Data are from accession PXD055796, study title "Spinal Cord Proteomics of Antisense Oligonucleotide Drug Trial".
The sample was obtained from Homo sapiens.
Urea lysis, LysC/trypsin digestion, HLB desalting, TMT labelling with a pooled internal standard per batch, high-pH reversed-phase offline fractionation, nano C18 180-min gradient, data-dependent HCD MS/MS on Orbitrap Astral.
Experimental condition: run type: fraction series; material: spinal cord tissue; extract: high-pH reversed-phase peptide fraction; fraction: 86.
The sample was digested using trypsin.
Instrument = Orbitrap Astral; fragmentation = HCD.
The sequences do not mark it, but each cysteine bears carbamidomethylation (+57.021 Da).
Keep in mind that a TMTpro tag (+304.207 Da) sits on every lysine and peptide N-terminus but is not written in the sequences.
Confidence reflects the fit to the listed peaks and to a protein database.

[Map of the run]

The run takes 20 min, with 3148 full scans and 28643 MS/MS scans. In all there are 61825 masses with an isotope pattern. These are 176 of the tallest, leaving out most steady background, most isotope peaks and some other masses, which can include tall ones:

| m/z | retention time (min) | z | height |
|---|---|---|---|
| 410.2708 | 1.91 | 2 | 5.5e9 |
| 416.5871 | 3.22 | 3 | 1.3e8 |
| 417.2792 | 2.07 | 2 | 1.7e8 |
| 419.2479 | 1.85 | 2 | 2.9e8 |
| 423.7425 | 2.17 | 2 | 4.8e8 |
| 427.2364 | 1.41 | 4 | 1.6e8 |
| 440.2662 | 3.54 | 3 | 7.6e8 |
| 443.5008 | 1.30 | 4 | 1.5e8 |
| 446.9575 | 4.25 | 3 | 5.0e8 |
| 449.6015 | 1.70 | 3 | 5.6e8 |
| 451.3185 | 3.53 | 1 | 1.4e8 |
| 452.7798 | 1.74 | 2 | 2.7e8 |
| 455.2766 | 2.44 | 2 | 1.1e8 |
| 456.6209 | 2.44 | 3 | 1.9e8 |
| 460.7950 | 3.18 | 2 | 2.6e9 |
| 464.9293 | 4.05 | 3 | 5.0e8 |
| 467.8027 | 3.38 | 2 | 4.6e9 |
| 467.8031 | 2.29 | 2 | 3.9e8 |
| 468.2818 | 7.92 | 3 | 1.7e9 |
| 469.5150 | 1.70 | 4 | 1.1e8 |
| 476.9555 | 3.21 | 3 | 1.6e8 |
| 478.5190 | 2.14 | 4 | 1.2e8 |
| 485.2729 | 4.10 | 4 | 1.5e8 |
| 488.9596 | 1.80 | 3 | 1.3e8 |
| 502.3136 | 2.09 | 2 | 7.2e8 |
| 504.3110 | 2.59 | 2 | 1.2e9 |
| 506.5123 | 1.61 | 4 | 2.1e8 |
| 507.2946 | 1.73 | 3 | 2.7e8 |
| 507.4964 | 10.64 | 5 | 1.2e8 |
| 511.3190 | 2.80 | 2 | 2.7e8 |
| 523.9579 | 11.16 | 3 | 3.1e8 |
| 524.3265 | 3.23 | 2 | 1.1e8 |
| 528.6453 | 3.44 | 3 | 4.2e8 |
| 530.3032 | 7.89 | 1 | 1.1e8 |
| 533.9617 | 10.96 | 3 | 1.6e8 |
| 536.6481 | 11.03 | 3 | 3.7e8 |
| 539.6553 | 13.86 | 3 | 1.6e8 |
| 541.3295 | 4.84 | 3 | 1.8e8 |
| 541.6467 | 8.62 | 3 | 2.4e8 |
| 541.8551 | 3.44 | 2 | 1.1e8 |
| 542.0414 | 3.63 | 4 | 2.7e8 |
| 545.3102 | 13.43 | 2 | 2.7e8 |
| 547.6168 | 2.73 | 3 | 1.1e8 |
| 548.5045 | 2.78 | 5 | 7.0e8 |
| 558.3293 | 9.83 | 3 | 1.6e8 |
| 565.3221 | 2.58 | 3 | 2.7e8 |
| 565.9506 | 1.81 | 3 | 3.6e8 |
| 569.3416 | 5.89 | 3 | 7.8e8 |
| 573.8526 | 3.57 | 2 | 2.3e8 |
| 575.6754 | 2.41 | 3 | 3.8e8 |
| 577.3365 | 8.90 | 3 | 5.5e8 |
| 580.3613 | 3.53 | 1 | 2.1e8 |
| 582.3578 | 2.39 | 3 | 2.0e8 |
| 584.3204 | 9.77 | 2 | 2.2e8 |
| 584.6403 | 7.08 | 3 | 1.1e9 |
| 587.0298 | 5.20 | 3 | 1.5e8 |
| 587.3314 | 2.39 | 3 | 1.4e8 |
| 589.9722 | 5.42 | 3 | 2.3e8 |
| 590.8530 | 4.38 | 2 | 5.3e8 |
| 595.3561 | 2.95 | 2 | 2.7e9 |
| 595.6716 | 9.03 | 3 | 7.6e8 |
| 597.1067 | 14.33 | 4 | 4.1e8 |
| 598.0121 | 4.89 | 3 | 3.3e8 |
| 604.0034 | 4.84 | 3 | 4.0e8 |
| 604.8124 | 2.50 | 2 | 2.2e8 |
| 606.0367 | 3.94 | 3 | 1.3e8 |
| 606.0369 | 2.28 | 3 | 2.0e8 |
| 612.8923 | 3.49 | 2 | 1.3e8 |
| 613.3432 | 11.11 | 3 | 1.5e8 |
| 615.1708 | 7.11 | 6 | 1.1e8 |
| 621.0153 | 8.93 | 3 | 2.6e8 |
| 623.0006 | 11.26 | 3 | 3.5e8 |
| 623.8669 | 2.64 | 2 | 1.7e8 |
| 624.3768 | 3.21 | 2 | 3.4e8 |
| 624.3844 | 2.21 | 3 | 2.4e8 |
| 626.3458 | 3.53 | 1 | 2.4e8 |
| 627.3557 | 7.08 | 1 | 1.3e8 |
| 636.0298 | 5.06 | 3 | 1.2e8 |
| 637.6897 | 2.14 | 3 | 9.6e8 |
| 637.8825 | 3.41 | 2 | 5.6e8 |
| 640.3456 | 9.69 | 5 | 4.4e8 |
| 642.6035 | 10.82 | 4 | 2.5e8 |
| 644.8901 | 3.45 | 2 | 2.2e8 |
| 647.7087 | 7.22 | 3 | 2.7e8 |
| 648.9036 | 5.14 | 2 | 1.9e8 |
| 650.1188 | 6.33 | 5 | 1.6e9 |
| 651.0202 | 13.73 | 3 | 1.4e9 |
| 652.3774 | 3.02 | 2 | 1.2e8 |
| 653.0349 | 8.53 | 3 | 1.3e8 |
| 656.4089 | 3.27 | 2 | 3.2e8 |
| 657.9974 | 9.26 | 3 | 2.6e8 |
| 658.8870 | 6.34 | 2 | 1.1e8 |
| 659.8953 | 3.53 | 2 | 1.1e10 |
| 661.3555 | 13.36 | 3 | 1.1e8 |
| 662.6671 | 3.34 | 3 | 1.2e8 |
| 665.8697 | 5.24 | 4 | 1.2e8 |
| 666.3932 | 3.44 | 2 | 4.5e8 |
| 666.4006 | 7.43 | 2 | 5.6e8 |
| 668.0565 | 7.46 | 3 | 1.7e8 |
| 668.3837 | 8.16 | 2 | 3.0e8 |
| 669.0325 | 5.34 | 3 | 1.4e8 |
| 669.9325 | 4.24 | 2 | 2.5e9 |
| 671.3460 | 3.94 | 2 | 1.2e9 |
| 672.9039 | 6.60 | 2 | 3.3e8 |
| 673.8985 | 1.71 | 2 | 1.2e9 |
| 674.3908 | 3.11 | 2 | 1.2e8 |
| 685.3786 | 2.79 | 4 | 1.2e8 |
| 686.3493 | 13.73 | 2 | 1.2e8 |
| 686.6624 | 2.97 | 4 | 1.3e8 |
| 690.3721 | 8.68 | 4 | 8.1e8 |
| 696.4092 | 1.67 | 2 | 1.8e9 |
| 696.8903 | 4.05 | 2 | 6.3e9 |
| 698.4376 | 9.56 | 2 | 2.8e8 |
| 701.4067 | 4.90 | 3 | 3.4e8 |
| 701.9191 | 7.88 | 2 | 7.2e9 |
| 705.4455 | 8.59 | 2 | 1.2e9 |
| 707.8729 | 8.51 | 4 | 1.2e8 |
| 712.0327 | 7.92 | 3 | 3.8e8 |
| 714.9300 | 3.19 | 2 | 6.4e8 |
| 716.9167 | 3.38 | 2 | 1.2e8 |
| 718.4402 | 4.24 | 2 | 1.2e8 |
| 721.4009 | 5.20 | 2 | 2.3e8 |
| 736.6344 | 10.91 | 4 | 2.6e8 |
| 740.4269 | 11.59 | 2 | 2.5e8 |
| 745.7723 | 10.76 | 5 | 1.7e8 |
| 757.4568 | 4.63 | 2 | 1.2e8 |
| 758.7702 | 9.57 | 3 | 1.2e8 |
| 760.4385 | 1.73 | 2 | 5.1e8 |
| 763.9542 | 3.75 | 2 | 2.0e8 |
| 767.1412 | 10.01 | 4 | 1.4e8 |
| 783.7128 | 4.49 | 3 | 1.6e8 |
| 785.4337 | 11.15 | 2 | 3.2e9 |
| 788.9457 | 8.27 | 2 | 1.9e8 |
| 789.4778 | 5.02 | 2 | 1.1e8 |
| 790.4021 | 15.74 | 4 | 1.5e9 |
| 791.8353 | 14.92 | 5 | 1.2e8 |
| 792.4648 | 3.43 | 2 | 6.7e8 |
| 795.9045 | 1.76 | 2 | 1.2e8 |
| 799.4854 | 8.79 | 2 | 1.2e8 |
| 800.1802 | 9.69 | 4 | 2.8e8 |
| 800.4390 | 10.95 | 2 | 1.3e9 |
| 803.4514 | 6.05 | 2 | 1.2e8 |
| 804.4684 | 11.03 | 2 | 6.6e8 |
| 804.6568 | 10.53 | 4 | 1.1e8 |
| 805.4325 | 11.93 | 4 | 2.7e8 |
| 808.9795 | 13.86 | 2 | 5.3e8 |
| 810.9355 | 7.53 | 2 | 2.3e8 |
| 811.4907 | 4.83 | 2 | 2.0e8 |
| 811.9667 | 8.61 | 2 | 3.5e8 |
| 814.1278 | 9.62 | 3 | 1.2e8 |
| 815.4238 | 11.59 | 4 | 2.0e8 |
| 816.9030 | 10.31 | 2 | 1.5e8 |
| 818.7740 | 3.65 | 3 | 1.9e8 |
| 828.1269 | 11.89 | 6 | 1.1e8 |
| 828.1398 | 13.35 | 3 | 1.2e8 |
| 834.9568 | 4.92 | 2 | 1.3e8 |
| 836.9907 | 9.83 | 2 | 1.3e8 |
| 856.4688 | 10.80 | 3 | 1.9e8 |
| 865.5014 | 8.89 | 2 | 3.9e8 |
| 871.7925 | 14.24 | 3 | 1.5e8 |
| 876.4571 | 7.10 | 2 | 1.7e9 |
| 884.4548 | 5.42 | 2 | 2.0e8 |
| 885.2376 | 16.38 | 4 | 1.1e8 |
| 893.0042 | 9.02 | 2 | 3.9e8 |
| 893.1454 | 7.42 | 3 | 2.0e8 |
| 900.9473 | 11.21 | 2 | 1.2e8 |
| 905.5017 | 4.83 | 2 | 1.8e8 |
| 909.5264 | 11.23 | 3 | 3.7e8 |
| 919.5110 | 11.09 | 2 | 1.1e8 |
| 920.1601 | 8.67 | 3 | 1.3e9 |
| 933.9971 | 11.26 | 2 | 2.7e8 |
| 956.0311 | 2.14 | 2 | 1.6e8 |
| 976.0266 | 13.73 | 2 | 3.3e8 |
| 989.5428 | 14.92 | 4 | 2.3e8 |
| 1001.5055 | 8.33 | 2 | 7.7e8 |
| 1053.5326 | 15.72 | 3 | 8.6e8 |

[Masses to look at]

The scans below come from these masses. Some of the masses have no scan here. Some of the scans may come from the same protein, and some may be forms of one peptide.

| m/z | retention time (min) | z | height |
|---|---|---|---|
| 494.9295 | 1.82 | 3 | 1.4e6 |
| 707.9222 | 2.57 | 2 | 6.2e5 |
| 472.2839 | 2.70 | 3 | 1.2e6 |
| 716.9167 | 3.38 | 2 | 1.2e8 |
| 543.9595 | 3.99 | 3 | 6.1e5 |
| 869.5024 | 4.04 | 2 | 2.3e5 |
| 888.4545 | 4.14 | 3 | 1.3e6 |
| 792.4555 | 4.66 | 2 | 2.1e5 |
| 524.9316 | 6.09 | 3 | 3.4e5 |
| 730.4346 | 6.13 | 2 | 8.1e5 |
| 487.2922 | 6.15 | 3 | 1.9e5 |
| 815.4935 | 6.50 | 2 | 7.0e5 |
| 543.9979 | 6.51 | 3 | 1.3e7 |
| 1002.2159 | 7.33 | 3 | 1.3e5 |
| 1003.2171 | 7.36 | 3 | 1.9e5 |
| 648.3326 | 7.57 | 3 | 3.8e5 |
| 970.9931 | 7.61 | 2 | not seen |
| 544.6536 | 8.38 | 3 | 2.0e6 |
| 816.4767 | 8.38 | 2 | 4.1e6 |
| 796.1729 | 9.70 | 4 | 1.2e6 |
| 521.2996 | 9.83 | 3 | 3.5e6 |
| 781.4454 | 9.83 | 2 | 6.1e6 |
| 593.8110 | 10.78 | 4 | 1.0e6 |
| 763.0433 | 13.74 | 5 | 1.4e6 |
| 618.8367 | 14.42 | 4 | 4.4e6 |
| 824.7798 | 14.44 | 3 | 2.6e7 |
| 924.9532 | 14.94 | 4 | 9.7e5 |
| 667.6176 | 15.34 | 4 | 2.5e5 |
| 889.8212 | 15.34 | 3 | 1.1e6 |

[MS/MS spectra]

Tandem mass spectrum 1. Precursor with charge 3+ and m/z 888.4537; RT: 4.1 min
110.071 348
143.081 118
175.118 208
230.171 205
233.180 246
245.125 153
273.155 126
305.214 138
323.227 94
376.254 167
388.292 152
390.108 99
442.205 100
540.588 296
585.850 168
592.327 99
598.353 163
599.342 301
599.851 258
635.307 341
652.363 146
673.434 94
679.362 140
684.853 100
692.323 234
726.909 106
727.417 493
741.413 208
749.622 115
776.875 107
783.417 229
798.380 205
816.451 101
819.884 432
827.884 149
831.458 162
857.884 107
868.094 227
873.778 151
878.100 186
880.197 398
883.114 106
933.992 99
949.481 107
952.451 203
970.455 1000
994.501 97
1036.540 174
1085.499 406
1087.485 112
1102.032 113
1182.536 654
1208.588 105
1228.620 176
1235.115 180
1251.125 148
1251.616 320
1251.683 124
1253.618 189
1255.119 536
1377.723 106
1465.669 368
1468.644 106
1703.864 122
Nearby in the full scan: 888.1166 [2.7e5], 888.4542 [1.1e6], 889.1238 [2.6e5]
Proposed sequence: ASESSKPWPDATYGTGSASR [very strong, 99%]
Source protein: Thyroid hormone receptor-associated protein 3 (THRAP3, Q9Y2W1)
Interpreted peaks: 175.118: y1 | 245.125: y2-NH3 | 305.214: intact tag | 376.254: b1 | 592.327: b3 | 599.851: b6²⁺ | 635.307: y7 | 679.362: b4 | 741.413: b8²⁺ | 798.380: y8 | 949.481: y15²⁺ | 952.451: y10-H2O | 970.455: y10 | 1036.540: y17²⁺ | 1085.499: y11 | 1182.536: y12 | 1465.669: y14

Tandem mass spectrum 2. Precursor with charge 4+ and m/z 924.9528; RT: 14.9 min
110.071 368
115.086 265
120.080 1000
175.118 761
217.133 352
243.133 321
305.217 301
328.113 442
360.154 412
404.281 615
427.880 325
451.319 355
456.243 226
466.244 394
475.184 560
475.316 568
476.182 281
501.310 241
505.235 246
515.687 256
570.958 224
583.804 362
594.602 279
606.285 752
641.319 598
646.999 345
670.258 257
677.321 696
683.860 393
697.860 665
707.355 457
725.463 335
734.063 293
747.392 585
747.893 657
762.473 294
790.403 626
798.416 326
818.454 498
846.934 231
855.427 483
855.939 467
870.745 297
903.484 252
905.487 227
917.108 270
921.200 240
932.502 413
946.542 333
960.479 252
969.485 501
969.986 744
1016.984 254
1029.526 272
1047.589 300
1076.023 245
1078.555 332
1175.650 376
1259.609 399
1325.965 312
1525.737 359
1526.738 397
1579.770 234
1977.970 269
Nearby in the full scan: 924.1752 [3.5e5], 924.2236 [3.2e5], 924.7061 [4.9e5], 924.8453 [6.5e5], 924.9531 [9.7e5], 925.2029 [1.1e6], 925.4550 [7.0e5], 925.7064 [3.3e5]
Proposed sequence: VAHLGCHSDLVTDLDFSPFDDFLLATGSADR picked at isotope +1 [very strong, 99%]
Source protein: Coronin-7 (CORO7, P57737)
Interpreted peaks: 110.071: imm H | 120.080: imm F | 175.118: y1 | 360.154: int(PFD) | 404.281: b1 | 427.880: b9³⁺ | 475.184: int(PFDD) | 475.316: b2 | 505.235: y5 | 583.804: b8²⁺ | 606.285: y6 | 641.319: b9²⁺ | 677.321: y7 | 697.860: b10²⁺ | 725.463: b4 | 747.392: b11²⁺ | 747.893: b11²⁺+i | 790.403: y8 | 855.427: b13²⁺ | 903.484: y9 | 960.479: b15-H2O²⁺ | 969.485: b15²⁺ | 969.986: b15²⁺+i

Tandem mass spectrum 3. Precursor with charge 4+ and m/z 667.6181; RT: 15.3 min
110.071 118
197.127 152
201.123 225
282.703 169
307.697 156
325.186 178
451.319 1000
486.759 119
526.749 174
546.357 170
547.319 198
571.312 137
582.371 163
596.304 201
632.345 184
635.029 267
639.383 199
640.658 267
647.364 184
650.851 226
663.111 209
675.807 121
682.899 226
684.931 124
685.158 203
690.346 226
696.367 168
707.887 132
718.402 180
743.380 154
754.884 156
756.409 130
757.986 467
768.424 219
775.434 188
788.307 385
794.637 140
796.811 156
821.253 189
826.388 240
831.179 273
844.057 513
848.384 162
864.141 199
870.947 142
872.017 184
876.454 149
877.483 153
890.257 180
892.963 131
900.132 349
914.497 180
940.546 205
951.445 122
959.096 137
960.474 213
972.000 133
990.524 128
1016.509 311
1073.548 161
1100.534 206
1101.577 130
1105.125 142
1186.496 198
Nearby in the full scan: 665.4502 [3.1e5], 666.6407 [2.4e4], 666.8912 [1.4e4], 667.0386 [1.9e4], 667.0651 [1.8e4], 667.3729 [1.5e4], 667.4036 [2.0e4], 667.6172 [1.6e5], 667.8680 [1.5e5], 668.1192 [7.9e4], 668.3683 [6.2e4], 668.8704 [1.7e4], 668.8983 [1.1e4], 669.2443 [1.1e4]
Proposed sequence: IQGDGVDINTLQEIVEGMK [strong, 90%]
Source protein: Nicotinamide phosphoribosyltransferase (NAMPT, P43490)
Interpreted peaks: 451.319: y1 | 546.357: b2 | 639.383: y3 | 663.111: prec-H2O⁴⁺ | 718.402: b4 | 768.424: y4 | 775.434: b5

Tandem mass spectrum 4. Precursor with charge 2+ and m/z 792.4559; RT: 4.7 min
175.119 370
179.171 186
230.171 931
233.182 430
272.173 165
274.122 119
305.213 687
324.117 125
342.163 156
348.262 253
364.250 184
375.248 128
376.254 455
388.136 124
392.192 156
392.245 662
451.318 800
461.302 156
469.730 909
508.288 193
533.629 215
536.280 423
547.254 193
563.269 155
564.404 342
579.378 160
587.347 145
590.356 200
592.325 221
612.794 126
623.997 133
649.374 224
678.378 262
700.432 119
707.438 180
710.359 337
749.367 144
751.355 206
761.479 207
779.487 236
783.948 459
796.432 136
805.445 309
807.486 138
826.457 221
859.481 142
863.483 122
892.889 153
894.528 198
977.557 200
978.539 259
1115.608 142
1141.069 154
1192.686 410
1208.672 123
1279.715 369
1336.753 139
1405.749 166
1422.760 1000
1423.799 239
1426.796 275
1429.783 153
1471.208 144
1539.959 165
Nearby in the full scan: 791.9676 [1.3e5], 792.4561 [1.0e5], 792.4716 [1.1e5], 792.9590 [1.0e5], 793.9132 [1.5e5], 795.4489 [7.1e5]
Proposed sequence: ACLQQDLK [very strong, 98%]
Source protein: Chromodomain-helicase-DNA-binding protein 1-like (CHD1L, Q86WJ1)
Interpreted peaks: 305.213: intact tag | 348.262: a1 | 376.254: b1 | 451.318: y1 | 508.288: a2 | 536.280: b2 | 564.404: y2 | 649.374: b3 | 783.948: prec-NH3²⁺ | 807.486: y4 | 1208.672: y7

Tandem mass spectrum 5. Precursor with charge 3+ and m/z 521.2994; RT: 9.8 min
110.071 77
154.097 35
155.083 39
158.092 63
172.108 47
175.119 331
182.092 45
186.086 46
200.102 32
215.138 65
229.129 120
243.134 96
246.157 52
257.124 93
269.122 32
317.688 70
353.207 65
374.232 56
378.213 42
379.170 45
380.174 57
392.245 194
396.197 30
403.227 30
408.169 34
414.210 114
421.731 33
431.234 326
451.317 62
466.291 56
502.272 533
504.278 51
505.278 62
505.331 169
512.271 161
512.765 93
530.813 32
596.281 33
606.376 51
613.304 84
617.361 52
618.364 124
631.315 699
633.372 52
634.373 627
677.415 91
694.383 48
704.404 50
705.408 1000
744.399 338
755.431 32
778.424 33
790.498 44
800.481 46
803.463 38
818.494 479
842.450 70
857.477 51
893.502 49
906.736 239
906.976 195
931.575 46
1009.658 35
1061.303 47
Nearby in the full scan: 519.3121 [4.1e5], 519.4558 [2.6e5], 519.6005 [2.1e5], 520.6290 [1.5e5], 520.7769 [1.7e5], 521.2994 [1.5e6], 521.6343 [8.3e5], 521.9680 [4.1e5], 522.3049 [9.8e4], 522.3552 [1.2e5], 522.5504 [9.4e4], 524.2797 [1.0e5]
Proposed sequence: SIEALLEAGQAR [very strong, 99%]
Source protein: Ribosome-binding protein 1 (RRBP1, Q9P2E9)
Interpreted peaks: 158.092: y1-NH3 | 172.108: int(QA-CO) | 175.119: y1 | 186.086: int(GQ) | 200.102: int(QA) | 215.138: int(IE-CO) | 229.129: y2-NH3 | 243.134: int(IE) | 246.157: y2 | 257.124: int(AGQ) | 392.245: b1 | 414.210: y4-NH3 | 431.234: y4 | 502.272: y5 | 505.331: b2 | 606.376: a3 | 613.304: y6-H2O | 631.315: y6 | 634.373: b3 | 677.415: a4 | 705.408: b4 | 744.399: y7 | 790.498: a5 | 800.481: b5-H2O | 818.494: b5 | 857.477: y8 | 931.575: b6

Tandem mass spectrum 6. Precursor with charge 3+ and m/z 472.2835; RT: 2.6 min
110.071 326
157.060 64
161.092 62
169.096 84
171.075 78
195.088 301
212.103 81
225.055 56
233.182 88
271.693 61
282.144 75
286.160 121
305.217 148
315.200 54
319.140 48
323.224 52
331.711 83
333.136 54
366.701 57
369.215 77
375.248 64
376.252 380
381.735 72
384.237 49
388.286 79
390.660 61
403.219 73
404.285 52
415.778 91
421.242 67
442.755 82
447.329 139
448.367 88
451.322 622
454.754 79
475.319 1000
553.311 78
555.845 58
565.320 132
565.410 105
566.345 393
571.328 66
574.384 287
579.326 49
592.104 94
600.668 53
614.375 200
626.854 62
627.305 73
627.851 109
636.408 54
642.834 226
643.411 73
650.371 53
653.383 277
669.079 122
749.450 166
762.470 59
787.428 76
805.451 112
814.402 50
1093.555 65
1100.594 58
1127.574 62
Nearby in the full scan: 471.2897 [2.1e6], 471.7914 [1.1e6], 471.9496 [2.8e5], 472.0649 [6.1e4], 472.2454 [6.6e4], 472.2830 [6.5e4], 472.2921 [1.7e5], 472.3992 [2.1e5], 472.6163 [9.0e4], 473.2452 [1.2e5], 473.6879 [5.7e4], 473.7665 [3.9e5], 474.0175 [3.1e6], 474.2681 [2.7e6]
Proposed sequence: AVVSTSDK [very strong, 99%]
Source protein: Receptor-type tyrosine-protein phosphatase epsilon (PTPRE, P23469)
Interpreted peaks: 305.217: intact tag | 376.252: b1 | 447.329: a2 | 451.322: y1 | 475.319: b2 | 566.345: y2 | 574.384: b3 | 643.411: b4-H2O | 653.383: y3 | 762.470: b5

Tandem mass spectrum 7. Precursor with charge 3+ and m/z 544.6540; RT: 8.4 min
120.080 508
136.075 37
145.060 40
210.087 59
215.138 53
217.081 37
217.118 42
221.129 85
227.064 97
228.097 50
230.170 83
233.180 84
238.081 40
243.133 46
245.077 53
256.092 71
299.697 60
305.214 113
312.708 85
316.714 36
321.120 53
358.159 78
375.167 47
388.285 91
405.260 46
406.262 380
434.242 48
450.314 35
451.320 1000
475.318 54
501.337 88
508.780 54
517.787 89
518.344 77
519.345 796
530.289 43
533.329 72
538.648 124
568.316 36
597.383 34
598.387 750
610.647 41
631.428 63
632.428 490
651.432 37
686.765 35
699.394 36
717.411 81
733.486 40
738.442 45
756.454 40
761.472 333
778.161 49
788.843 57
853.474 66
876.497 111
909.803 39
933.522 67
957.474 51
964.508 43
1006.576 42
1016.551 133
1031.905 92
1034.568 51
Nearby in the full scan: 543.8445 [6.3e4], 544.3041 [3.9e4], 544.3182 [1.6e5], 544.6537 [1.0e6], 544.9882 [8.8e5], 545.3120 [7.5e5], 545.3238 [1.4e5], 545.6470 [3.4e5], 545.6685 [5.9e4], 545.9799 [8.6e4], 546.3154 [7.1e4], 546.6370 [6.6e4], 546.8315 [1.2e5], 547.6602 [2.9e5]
Proposed sequence: TLLEDGTFK [very strong, 99%]
Source protein: NmrA-like family domain-containing protein 1 (NMRAL1, Q9HBL8)
Interpreted peaks: 120.080: imm F | 215.138: int(LE-CO) | 217.081: int(ED-CO) | 227.064: int(ED-H2O) | 243.133: int(LE) | 245.077: int(ED) | 299.697: y2²⁺ | 305.214: intact tag | 358.159: int(LED) | 406.262: b1 | 451.320: y1 | 501.337: b2-H2O | 519.345: b2 | 538.648: prec-H2O³⁺ | 598.387: y2 | 632.428: b3 | 738.442: y4-H2O | 756.454: y4 | 761.472: b4 | 853.474: y5-H2O | 876.497: b5 | 933.522: b6 | 1006.576: a7 | 1016.551: b7-H2O | 1034.568: b7

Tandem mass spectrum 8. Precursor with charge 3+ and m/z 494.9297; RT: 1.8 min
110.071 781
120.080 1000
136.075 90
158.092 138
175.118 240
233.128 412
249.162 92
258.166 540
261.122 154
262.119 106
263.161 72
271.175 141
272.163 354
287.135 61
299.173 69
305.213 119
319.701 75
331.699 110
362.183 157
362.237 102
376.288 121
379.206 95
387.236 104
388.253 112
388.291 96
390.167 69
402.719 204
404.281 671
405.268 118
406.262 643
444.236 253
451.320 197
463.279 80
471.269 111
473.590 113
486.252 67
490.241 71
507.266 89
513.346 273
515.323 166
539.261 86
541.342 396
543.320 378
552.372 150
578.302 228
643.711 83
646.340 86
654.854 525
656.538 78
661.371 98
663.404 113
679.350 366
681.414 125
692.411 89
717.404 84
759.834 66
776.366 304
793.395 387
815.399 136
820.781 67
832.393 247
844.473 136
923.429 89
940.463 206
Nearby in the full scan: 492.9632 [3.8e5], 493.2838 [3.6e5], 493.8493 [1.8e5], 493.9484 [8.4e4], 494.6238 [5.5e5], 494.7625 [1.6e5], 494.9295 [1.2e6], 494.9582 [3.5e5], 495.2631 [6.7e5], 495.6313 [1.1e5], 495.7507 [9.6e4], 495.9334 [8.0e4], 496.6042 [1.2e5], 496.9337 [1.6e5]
Proposed sequence: THFNTAQGFR [very strong, 99%]
Source protein: 2'-5'-oligoadenylate synthase 1 (OAS1, P00973)
Interpreted peaks: 110.071: imm H | 120.080: imm F | 158.092: y1-NH3 | 175.118: y1 | 262.119: int(FN) | 263.161: b2-H2O²⁺ | 272.163: b2²⁺ | 287.135: int(NTA) | 305.213: intact tag | 362.183: y3-NH3 | 379.206: y3 | 402.719: b4²⁺ | 406.262: b1 | 444.236: b5-H2O²⁺ | 490.241: y4-NH3 | 507.266: y4 | 515.323: a2 | 539.261: y9²⁺ | 543.320: b2 | 578.302: y5 | 679.350: y6 | 776.366: y7-NH3 | 793.395: y7 | 923.429: y8-NH3 | 940.463: y8

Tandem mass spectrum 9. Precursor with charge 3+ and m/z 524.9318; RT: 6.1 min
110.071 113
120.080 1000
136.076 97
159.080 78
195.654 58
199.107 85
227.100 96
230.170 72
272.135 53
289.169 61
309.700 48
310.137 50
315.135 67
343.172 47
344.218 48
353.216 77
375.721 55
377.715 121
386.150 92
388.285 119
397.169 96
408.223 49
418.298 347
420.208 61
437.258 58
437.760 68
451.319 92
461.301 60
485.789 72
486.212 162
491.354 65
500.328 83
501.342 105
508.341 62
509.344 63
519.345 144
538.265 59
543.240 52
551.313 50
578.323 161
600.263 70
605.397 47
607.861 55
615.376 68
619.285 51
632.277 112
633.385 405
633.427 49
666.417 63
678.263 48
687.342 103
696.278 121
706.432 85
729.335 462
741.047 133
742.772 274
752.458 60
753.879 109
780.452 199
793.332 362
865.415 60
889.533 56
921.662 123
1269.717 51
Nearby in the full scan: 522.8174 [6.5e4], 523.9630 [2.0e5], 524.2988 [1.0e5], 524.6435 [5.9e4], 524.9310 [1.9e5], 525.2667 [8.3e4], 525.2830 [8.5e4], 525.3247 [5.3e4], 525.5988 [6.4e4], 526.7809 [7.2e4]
Proposed sequence: LTNFPEM(+15.99)MNR [weak, 50%] / LTNFPEMM(+15.99)NR [weak, 45%]
The site of the modification is ambiguous.
Source protein: COP9 signalosome complex subunit 2 (COPS2, P61201)
Interpreted peaks for the leading candidate: 120.080: imm F | 199.107: int(PE-CO) | 227.100: int(PE) | 272.135: y2-NH3 | 397.169: y6²⁺ | 418.298: b1 | 491.354: a2 | 519.345: b2 | 605.397: a3 | 615.376: b3-H2O | 632.277: y5-CH4SO | 633.385: b3 | 678.263: y5-H2O | 696.278: y5 | 729.335: y6-CH4SO | 752.458: a4 | 780.452: b4 | 793.332: y6

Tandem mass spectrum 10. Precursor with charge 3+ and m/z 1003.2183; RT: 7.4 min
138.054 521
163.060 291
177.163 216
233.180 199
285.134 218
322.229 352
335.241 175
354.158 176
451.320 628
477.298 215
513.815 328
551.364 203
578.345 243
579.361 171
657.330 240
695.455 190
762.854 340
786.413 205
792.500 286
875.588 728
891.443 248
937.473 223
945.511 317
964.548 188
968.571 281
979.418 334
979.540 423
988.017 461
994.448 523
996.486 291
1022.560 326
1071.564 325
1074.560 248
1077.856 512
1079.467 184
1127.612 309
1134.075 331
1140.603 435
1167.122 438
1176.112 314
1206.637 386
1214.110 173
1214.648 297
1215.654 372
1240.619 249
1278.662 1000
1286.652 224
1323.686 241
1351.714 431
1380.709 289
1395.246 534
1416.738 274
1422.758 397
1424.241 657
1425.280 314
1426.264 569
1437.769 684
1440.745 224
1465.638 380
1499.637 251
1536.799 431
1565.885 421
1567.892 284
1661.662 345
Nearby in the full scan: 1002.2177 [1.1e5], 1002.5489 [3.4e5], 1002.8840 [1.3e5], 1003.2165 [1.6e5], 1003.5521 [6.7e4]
Proposed sequence: ATTPPNQGRPDSPVYANLQELK picked at isotope +3 [very weak, 30%]
Source protein: Rho GTPase-activating protein 12 (ARHGAP12, Q8IWW6), if the peptide is right
Interpreted peaks: 451.320: y1 | 477.298: b2 | 578.345: b3 | 1071.564: b8 | 1565.885: y11

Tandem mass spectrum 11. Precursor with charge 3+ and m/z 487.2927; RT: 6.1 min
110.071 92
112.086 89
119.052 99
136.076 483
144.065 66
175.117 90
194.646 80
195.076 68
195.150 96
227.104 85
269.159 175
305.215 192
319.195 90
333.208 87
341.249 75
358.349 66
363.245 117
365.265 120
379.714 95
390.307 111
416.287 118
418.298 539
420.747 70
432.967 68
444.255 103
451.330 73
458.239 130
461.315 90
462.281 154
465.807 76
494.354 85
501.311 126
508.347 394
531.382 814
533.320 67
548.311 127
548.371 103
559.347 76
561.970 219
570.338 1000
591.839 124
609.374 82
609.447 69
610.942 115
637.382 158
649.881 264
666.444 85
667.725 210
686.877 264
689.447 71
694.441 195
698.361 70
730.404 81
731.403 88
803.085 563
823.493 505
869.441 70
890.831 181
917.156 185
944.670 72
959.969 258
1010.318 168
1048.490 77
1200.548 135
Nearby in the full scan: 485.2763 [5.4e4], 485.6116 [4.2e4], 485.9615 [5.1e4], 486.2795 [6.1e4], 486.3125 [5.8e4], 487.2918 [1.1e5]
Proposed sequence: LLYEEGK [strong, 90%]
Source protein: Voltage-dependent calcium channel subunit alpha-2/delta-3 (CACNA2D3, Q8IZS8)
Interpreted peaks: 136.076: imm Y | 305.215: intact tag | 319.195: y3²⁺ | 418.298: b1 | 531.382: b2 | 637.382: y3 | 666.444: a3 | 694.441: b3 | 823.493: b4

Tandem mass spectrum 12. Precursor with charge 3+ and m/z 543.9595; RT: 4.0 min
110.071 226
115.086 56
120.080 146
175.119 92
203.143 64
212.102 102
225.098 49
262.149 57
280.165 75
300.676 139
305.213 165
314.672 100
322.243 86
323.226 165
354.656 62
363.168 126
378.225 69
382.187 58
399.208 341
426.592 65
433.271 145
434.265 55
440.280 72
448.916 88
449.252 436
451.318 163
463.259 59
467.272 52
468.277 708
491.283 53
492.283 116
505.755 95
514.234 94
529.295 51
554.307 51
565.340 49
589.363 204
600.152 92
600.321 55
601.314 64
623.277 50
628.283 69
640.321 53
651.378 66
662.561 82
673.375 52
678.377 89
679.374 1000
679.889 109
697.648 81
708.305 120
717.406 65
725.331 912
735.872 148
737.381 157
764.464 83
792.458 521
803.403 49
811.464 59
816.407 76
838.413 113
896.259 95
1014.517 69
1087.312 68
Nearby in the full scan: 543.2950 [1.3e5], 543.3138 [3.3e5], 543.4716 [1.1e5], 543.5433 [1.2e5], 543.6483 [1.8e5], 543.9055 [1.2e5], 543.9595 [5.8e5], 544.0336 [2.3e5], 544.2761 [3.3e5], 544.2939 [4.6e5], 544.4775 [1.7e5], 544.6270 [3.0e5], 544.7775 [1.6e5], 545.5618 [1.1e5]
Proposed sequence: YPNILPNDHSR [very strong, 99%]
Source protein: Receptor-type tyrosine-protein phosphatase epsilon (PTPRE, P23469)
Interpreted peaks: 110.071: imm H | 175.119: y1 | 212.102: int(PN) | 225.098: int(HS) | 262.149: y2 | 305.213: intact tag | 354.656: y6-NH3²⁺ | 363.168: y6²⁺ | 382.187: y3-NH3 | 399.208: y3 | 440.280: a1 | 468.277: b1 | 514.234: y4 | 628.283: y5 | 651.378: a3 | 679.374: b3 | 708.305: y6-NH3 | 725.331: y6 | 764.464: a4 | 792.458: b4 | 838.413: y7

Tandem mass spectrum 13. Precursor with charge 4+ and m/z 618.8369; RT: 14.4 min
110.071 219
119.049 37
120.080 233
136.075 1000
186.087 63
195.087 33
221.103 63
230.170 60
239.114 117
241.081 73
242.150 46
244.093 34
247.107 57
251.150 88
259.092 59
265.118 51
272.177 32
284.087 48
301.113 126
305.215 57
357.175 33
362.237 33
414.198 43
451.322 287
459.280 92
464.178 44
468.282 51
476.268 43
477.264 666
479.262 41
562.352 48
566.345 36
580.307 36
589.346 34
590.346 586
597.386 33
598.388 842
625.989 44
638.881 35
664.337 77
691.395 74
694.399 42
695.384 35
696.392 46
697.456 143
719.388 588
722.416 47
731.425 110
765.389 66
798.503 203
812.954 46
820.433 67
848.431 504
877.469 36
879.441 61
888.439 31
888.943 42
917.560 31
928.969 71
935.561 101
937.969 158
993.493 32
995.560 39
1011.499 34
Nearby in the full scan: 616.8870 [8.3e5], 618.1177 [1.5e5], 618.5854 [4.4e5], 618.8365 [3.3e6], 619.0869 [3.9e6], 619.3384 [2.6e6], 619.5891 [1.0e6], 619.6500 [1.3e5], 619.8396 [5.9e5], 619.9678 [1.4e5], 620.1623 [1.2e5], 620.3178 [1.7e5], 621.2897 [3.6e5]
Proposed sequence: GDLEEYGQDLLHTVFK [very strong, 99%]
Source protein: Nicotinamide phosphoribosyltransferase (NAMPT, P43490)
Interpreted peaks: 110.071: imm H | 120.080: imm F | 136.075: imm Y | 186.087: int(GQ) | 221.103: int(HT-H2O) | 239.114: int(HT) | 241.081: int(EE-H2O) | 244.093: int(QD) | 251.150: int(LH) | 259.092: int(EE) | 301.113: int(GQD) | 305.215: intact tag | 357.175: int(QDL) | 362.237: b1 | 414.198: int(GQDL) | 451.322: y1 | 459.280: y5-H2O²⁺ | 464.178: int(YGQD) | 468.282: y5²⁺ | 477.264: b2 | 479.262: int(DLLH) | 562.352: a3 | 590.346: b3 | 598.388: y2 | 638.881: y8²⁺ | 691.395: a4 | 694.399: y9-NH3²⁺ | 697.456: y3 | 719.388: b4 | 722.416: y10-H2O²⁺ | 731.425: y10²⁺ | 798.503: y4 | 812.954: y11²⁺ | 820.433: a5 | 848.431: b5 | 877.469: y12²⁺ | 879.441: b13-H2O²⁺ | 888.439: b13²⁺ | 888.943: b13²⁺+i | 917.560: y5-H2O | 928.969: b14-H2O²⁺ | 935.561: y5 | 937.969: b14²⁺ | 993.493: b6-H2O | 1011.499: b6

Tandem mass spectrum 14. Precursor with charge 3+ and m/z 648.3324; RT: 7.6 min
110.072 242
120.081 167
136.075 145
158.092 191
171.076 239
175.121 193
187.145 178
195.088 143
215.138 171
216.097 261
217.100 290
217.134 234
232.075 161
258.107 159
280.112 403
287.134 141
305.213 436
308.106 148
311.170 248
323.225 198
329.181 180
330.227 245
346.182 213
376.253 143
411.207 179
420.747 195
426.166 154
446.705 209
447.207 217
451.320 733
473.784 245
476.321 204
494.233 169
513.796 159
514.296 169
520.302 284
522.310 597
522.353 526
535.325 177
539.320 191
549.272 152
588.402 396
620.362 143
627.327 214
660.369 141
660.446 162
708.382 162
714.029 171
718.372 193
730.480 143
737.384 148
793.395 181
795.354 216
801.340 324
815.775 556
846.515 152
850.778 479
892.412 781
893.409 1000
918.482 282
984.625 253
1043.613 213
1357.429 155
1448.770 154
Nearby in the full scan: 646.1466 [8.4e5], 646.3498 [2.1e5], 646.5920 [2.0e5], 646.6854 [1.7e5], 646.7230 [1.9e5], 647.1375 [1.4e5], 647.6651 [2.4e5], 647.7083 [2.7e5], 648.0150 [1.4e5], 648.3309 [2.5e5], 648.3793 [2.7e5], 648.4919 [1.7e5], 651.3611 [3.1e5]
Proposed sequence: TNESLSLPFQCQGR picked at isotope +2 [weak, 40%]
Source protein: GRB2-associated and regulator of MAPK protein 2 (GAREM2, Q75VX8), if the peptide is right
Interpreted peaks: 120.081: imm F | 158.092: y1-NH3 | 175.121: y1 | 305.213: intact tag | 446.705: y7²⁺ | 447.207: y7²⁺+i | 520.302: b2 | 718.372: b4-H2O | 795.354: y6 | 892.412: y7 | 893.409: y7+i | 918.482: b6-H2O

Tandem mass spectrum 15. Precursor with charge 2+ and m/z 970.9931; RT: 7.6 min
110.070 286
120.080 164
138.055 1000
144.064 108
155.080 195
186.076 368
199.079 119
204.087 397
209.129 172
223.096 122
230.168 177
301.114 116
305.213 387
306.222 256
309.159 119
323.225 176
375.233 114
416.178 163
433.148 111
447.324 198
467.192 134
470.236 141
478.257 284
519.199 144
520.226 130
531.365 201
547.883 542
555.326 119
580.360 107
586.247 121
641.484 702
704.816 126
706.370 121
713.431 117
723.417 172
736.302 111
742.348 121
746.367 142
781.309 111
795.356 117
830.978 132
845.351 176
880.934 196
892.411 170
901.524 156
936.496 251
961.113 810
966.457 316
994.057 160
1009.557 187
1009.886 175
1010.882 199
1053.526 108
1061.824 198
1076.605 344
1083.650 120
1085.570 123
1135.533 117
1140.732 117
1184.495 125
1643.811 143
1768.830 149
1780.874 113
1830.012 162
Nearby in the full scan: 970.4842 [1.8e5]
Proposed sequence: TNESLSLPFQCQGR [strong, 90%]
Source protein: GRB2-associated and regulator of MAPK protein 2 (GAREM2, Q75VX8)
Interpreted peaks: 120.080: imm F | 305.213: intact tag | 520.226: y4 | 795.356: y6 | 892.411: y7 | 936.496: b6

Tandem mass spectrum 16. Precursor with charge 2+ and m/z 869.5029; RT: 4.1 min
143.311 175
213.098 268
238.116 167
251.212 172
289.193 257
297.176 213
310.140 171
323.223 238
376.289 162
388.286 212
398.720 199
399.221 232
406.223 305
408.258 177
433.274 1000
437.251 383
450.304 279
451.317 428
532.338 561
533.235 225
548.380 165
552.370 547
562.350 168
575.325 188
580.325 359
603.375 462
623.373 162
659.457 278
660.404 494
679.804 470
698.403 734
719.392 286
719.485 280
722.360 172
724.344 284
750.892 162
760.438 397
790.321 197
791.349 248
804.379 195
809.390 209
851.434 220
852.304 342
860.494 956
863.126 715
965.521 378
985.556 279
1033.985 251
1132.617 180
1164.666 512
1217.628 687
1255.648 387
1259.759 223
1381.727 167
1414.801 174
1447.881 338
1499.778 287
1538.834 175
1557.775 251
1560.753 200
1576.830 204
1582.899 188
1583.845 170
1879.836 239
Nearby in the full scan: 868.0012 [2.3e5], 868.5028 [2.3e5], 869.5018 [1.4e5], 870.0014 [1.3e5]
Proposed sequence: QVAGLPN(+0.98)NSTK [strong, 95%]
Source protein: Rho GTPase-activating protein 12 (ARHGAP12, Q8IWW6)
Interpreted peaks: 433.274: b1 | 451.317: y1 | 532.338: b2 | 552.370: y2 | 603.375: b3 | 660.404: b4 | 851.434: y5-NH3 | 860.494: prec-H2O²⁺ | 965.521: y6 | 985.556: b7

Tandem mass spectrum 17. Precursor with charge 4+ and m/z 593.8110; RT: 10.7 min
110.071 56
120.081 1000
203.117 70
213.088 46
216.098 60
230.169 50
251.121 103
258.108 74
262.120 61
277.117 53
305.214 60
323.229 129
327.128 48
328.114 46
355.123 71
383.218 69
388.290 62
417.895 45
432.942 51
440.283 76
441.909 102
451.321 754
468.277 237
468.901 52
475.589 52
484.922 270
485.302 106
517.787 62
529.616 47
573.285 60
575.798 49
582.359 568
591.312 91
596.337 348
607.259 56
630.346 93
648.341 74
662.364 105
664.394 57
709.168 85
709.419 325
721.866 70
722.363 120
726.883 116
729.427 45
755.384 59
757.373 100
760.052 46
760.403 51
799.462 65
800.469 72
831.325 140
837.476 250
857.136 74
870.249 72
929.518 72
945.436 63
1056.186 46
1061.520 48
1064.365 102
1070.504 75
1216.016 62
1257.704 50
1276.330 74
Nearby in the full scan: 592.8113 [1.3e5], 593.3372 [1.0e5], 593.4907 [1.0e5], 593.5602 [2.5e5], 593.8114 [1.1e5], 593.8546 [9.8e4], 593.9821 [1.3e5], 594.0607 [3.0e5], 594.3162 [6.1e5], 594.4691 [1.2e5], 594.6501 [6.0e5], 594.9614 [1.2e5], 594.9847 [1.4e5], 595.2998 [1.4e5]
Proposed sequence: YQLQSQENFEAFMK picked at isotope +1 [very strong, 99%]
Source protein: Fatty acid-binding protein, liver (FABP1, P07148)
Interpreted peaks: 120.081: imm F | 216.098: int(QS) | 258.108: int(QE) | 262.120: int(NF) | 277.117: int(FE) | 305.214: intact tag | 440.283: a1 | 451.321: y1 | 468.277: b1 | 582.359: y2 | 596.337: b2 | 709.419: b3 | 729.427: y3 | 800.469: y4 | 837.476: b4

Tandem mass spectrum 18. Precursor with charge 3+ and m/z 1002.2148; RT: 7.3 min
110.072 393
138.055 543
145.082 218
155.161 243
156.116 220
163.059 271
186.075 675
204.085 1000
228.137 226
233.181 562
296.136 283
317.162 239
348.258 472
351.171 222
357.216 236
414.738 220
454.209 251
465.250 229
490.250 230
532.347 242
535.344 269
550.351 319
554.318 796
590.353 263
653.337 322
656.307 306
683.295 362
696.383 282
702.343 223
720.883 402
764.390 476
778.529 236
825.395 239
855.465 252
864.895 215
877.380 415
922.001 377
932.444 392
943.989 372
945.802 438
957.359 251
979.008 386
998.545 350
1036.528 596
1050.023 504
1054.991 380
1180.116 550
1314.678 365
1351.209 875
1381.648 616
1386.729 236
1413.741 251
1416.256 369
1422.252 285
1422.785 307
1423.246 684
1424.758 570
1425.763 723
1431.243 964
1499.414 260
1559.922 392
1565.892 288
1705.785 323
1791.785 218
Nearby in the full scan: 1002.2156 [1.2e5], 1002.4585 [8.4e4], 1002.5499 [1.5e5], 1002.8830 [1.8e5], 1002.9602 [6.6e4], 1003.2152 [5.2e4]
Proposed sequence: ATTPPNQGRPDSPVYANLQELK [weak, 60%] / QRALGAAAAGPELAELQEMWKR [very weak, 10%]
More than one sequence is compatible with the scan.
Source protein: Rho GTPase-activating protein 12 (ARHGAP12, Q8IWW6), if the peptide is right
Interpreted peaks for the leading candidate: 348.258: a1 | 550.351: a3 | 979.008: b16²⁺ | 1565.892: y11

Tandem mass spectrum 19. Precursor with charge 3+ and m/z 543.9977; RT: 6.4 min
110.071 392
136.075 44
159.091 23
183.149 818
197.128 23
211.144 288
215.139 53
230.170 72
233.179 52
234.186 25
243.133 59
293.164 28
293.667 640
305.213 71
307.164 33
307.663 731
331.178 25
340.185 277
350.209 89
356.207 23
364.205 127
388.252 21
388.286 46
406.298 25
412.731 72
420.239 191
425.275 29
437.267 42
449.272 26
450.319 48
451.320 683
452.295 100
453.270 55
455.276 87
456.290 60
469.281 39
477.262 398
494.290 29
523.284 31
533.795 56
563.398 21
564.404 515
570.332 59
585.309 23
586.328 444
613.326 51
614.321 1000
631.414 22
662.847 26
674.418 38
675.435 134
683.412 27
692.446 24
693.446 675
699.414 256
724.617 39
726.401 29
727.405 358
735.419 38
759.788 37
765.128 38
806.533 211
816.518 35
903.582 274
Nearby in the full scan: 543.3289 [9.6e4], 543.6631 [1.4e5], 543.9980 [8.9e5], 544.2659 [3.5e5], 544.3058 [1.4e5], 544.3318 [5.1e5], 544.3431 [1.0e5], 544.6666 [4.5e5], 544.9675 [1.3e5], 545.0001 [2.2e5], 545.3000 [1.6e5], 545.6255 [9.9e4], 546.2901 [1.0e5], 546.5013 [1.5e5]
Proposed sequence: DGHLPIEIK [very strong, 99%]
Source protein: Nicotinamide phosphoribosyltransferase (NAMPT, P43490)
Interpreted peaks: 110.071: imm H | 183.149: int(LP-CO) | 211.144: int(LP) | 215.139: int(IE-CO) | 243.133: int(IE) | 305.213: intact tag | 307.663: b3²⁺ | 340.185: int(PIE) | 364.205: b4²⁺ | 412.731: b5²⁺ | 420.239: b1 | 449.272: a2 | 451.320: y1 | 452.295: y5²⁺ | 453.270: int(LPIE) | 477.262: b2 | 533.795: b7²⁺ | 564.404: y2 | 586.328: a3 | 614.321: b3 | 675.435: y3-H2O | 693.446: y3 | 699.414: a4 | 727.405: b4 | 806.533: y4 | 903.582: y5

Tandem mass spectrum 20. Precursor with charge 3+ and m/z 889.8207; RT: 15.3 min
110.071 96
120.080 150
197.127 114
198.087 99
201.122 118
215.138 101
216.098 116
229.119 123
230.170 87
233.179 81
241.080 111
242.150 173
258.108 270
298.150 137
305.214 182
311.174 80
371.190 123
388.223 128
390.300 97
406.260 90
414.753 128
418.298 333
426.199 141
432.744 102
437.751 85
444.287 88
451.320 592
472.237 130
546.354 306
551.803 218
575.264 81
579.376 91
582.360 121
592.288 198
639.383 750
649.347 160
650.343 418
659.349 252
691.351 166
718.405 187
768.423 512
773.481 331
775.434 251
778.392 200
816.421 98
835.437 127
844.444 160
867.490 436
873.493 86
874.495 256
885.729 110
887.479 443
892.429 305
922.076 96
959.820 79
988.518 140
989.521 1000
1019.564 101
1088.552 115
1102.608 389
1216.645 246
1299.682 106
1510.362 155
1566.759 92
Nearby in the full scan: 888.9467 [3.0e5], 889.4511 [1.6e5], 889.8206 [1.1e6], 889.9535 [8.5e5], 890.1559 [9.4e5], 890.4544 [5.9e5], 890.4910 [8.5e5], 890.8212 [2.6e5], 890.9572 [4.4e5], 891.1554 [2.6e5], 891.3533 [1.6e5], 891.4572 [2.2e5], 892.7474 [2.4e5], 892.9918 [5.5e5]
Same neutral mass as scan 3, at another charge and at about the same time. The peaks in common include scan 3's b2, b4, b5, y1, y3 and y4.
Proposed sequence: IQGDGVDINTLQEIVEGMK [very strong, 99%]
Source protein: Nicotinamide phosphoribosyltransferase (NAMPT, P43490)
Interpreted peaks: 197.127: int(TL-H2O) | 198.087: int(NT-H2O) | 201.122: int(DI-CO) | 215.138: int(TL) | 216.098: int(NT) | 229.119: int(DI) | 242.150: int(LQ) | 258.108: int(QE) | 305.214: intact tag | 371.190: int(LQE) | 390.300: a1 | 418.298: b1 | 451.320: y1 | 472.237: int(TLQE) | 546.354: b2 | 582.360: y2 | 639.383: y3 | 718.405: b4 | 768.423: y4 | 775.434: b5 | 867.490: y5 | 874.495: b6 | 989.521: b7 | 1102.608: b8 | 1216.645: b9 | 1299.682: b10-H2O

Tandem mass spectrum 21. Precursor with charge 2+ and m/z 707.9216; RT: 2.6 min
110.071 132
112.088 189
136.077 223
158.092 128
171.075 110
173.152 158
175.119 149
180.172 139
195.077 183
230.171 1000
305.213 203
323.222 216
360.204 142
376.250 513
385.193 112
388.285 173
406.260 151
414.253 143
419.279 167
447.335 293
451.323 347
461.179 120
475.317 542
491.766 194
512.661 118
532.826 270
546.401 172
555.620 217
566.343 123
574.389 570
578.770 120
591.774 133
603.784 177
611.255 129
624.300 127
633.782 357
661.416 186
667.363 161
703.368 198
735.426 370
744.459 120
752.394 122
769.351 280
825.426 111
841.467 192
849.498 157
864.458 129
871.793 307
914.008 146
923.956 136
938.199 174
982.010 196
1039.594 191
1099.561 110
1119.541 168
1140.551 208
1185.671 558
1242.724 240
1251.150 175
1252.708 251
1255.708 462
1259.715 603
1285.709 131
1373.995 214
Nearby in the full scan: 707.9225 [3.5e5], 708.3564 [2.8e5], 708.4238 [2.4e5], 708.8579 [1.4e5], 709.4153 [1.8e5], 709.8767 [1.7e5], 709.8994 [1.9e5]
The same neutral mass as scan 6, at another charge and at about the same time. Recurring here: scan 6's b1, b2, b3, y1 and y2.
Proposed sequence: AVVSTSDK [very strong, 98%]
Source protein: Receptor-type tyrosine-protein phosphatase epsilon (PTPRE, P23469)
Interpreted peaks: 305.213: intact tag | 376.250: b1 | 451.323: y1 | 475.317: b2 | 546.401: a3 | 566.343: y2 | 574.389: b3 | 661.416: b4 | 744.459: b5-H2O | 841.467: y5 | 849.498: b6 | 1039.594: y7

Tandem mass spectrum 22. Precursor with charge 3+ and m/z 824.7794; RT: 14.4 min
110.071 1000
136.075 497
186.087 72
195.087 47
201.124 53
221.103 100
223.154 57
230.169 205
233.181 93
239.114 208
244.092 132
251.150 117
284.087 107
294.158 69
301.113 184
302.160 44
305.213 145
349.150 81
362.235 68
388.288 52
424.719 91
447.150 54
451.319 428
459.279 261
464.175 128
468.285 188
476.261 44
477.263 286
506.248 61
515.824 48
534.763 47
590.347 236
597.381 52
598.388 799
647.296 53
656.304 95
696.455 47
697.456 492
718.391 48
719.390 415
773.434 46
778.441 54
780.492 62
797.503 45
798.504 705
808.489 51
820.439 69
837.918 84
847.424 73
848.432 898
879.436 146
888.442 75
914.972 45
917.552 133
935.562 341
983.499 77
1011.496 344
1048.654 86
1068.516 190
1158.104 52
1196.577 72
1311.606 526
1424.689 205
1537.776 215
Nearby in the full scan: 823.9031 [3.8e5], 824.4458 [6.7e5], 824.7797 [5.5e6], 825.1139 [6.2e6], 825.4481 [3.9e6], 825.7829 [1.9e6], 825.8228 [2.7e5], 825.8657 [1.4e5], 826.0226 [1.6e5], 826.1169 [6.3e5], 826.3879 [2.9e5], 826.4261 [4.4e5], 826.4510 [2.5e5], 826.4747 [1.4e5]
The same neutral mass as scan 13, in a different charge state and at about the same time. Shared peaks include scan 13's b6, b13²⁺, y1, y2, y3, y4, y5 and y5²⁺.
Proposed sequence: GDLEEYGQDLLHTVFK [very strong, 99%]
Source protein: Nicotinamide phosphoribosyltransferase (NAMPT, P43490)
Interpreted peaks: 110.071: imm H | 136.075: imm Y | 186.087: int(GQ) | 201.124: int(TV) | 221.103: int(HT-H2O) | 223.154: int(LH-CO) | 239.114: int(HT) | 244.092: int(QD) | 251.150: int(LH) | 301.113: int(GQD) | 305.213: intact tag | 349.150: int(YGQ) | 362.235: b1 | 451.319: y1 | 459.279: y5-H2O²⁺ | 464.175: int(YGQD) | 468.285: y5²⁺ | 477.263: b2 | 515.824: y6-H2O²⁺ | 590.347: b3 | 598.388: y2 | 697.456: y3 | 719.390: b4 | 780.492: y4-H2O | 798.504: y4 | 820.439: a5 | 837.918: b12²⁺ | 848.432: b5 | 879.436: b13-H2O²⁺ | 888.442: b13²⁺ | 917.552: y5-H2O | 935.562: y5 | 983.499: a6 | 1011.496: b6 | 1048.654: y6 | 1068.516: b7 | 1196.577: b8 | 1311.606: b9 | 1424.689: b10 | 1537.776: b11

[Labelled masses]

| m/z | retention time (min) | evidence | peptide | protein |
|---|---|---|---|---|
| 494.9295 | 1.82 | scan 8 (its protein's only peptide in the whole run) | THFNTAQGFR | OAS1 (rests on one peptide) |
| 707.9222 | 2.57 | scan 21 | AVVSTSDK | PTPRE |
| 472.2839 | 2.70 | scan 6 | AVVSTSDK | PTPRE |
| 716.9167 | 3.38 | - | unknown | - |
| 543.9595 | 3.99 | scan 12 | YPNILPNDHSR | PTPRE |
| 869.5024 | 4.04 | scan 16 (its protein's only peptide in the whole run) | QVAGLPN(+0.98)NSTK | ARHGAP12 (rests on one peptide) |
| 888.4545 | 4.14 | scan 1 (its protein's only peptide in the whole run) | ASESSKPWPDATYGTGSASR | THRAP3 (rests on one peptide) |
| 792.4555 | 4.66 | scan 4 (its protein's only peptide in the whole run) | ACLQQDLK | CHD1L (rests on one peptide) |
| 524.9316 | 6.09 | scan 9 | LTNFPEM(+15.99)MNR (site uncertain) | COPS2 |
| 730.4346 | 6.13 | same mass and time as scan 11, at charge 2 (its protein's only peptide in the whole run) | LLYEEGK | CACNA2D3 (rests on one peptide) |
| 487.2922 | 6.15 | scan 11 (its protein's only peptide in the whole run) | LLYEEGK | CACNA2D3 (rests on one peptide) |
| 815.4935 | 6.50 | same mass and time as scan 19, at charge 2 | DGHLPIEIK | NAMPT |
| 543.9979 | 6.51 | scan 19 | DGHLPIEIK | NAMPT |
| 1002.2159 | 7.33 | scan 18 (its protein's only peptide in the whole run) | ATTPPNQGRPDSPVYANLQELK (uncertain) | ARHGAP12, if the peptide is right (rests on one peptide) |
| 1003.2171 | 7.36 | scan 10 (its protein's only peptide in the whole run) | ATTPPNQGRPDSPVYANLQELK picked at isotope +3 (only a guess) | ARHGAP12, if the peptide is right (rests on one peptide) |
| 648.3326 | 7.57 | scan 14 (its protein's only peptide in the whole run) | TNESLSLPFQCQGR picked at isotope +2 (only a guess) | GAREM2, if the peptide is right (rests on one peptide) |
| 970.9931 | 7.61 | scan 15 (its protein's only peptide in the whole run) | TNESLSLPFQCQGR | GAREM2 (rests on one peptide) |
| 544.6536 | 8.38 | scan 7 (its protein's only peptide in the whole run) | TLLEDGTFK | NMRAL1 (rests on one peptide) |
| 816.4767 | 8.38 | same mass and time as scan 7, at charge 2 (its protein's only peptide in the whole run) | TLLEDGTFK | NMRAL1 (rests on one peptide) |
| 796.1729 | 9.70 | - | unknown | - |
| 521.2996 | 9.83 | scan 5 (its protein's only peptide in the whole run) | SIEALLEAGQAR | RRBP1 (rests on one peptide) |
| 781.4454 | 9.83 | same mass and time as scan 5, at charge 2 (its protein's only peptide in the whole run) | SIEALLEAGQAR | RRBP1 (rests on one peptide) |
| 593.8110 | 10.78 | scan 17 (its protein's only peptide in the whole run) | YQLQSQENFEAFMK picked at isotope +1 | FABP1 (rests on one peptide) |
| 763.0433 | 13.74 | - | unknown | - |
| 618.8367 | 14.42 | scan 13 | GDLEEYGQDLLHTVFK | NAMPT |
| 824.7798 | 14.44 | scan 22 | GDLEEYGQDLLHTVFK | NAMPT |
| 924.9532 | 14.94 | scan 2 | VAHLGCHSDLVTDLDFSPFDDFLLATGSADR picked at isotope +1 | CORO7 |
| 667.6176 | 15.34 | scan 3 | IQGDGVDINTLQEIVEGMK | NAMPT |
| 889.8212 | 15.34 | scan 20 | IQGDGVDINTLQEIVEGMK | NAMPT |

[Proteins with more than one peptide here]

- Scans 3, 13, 19, 20 and 22: 3 peptides of Nicotinamide phosphoribosyltransferase (NAMPT, P43490). These scans cover residues 109-117, 351-369 and 448-463 of its 491 residues.
- Scans 6, 12 and 21: 2 peptides of Receptor-type tyrosine-protein phosphatase epsilon (PTPRE, P23469). These scans cover residues 77-84 and 165-175 of its 700 residues.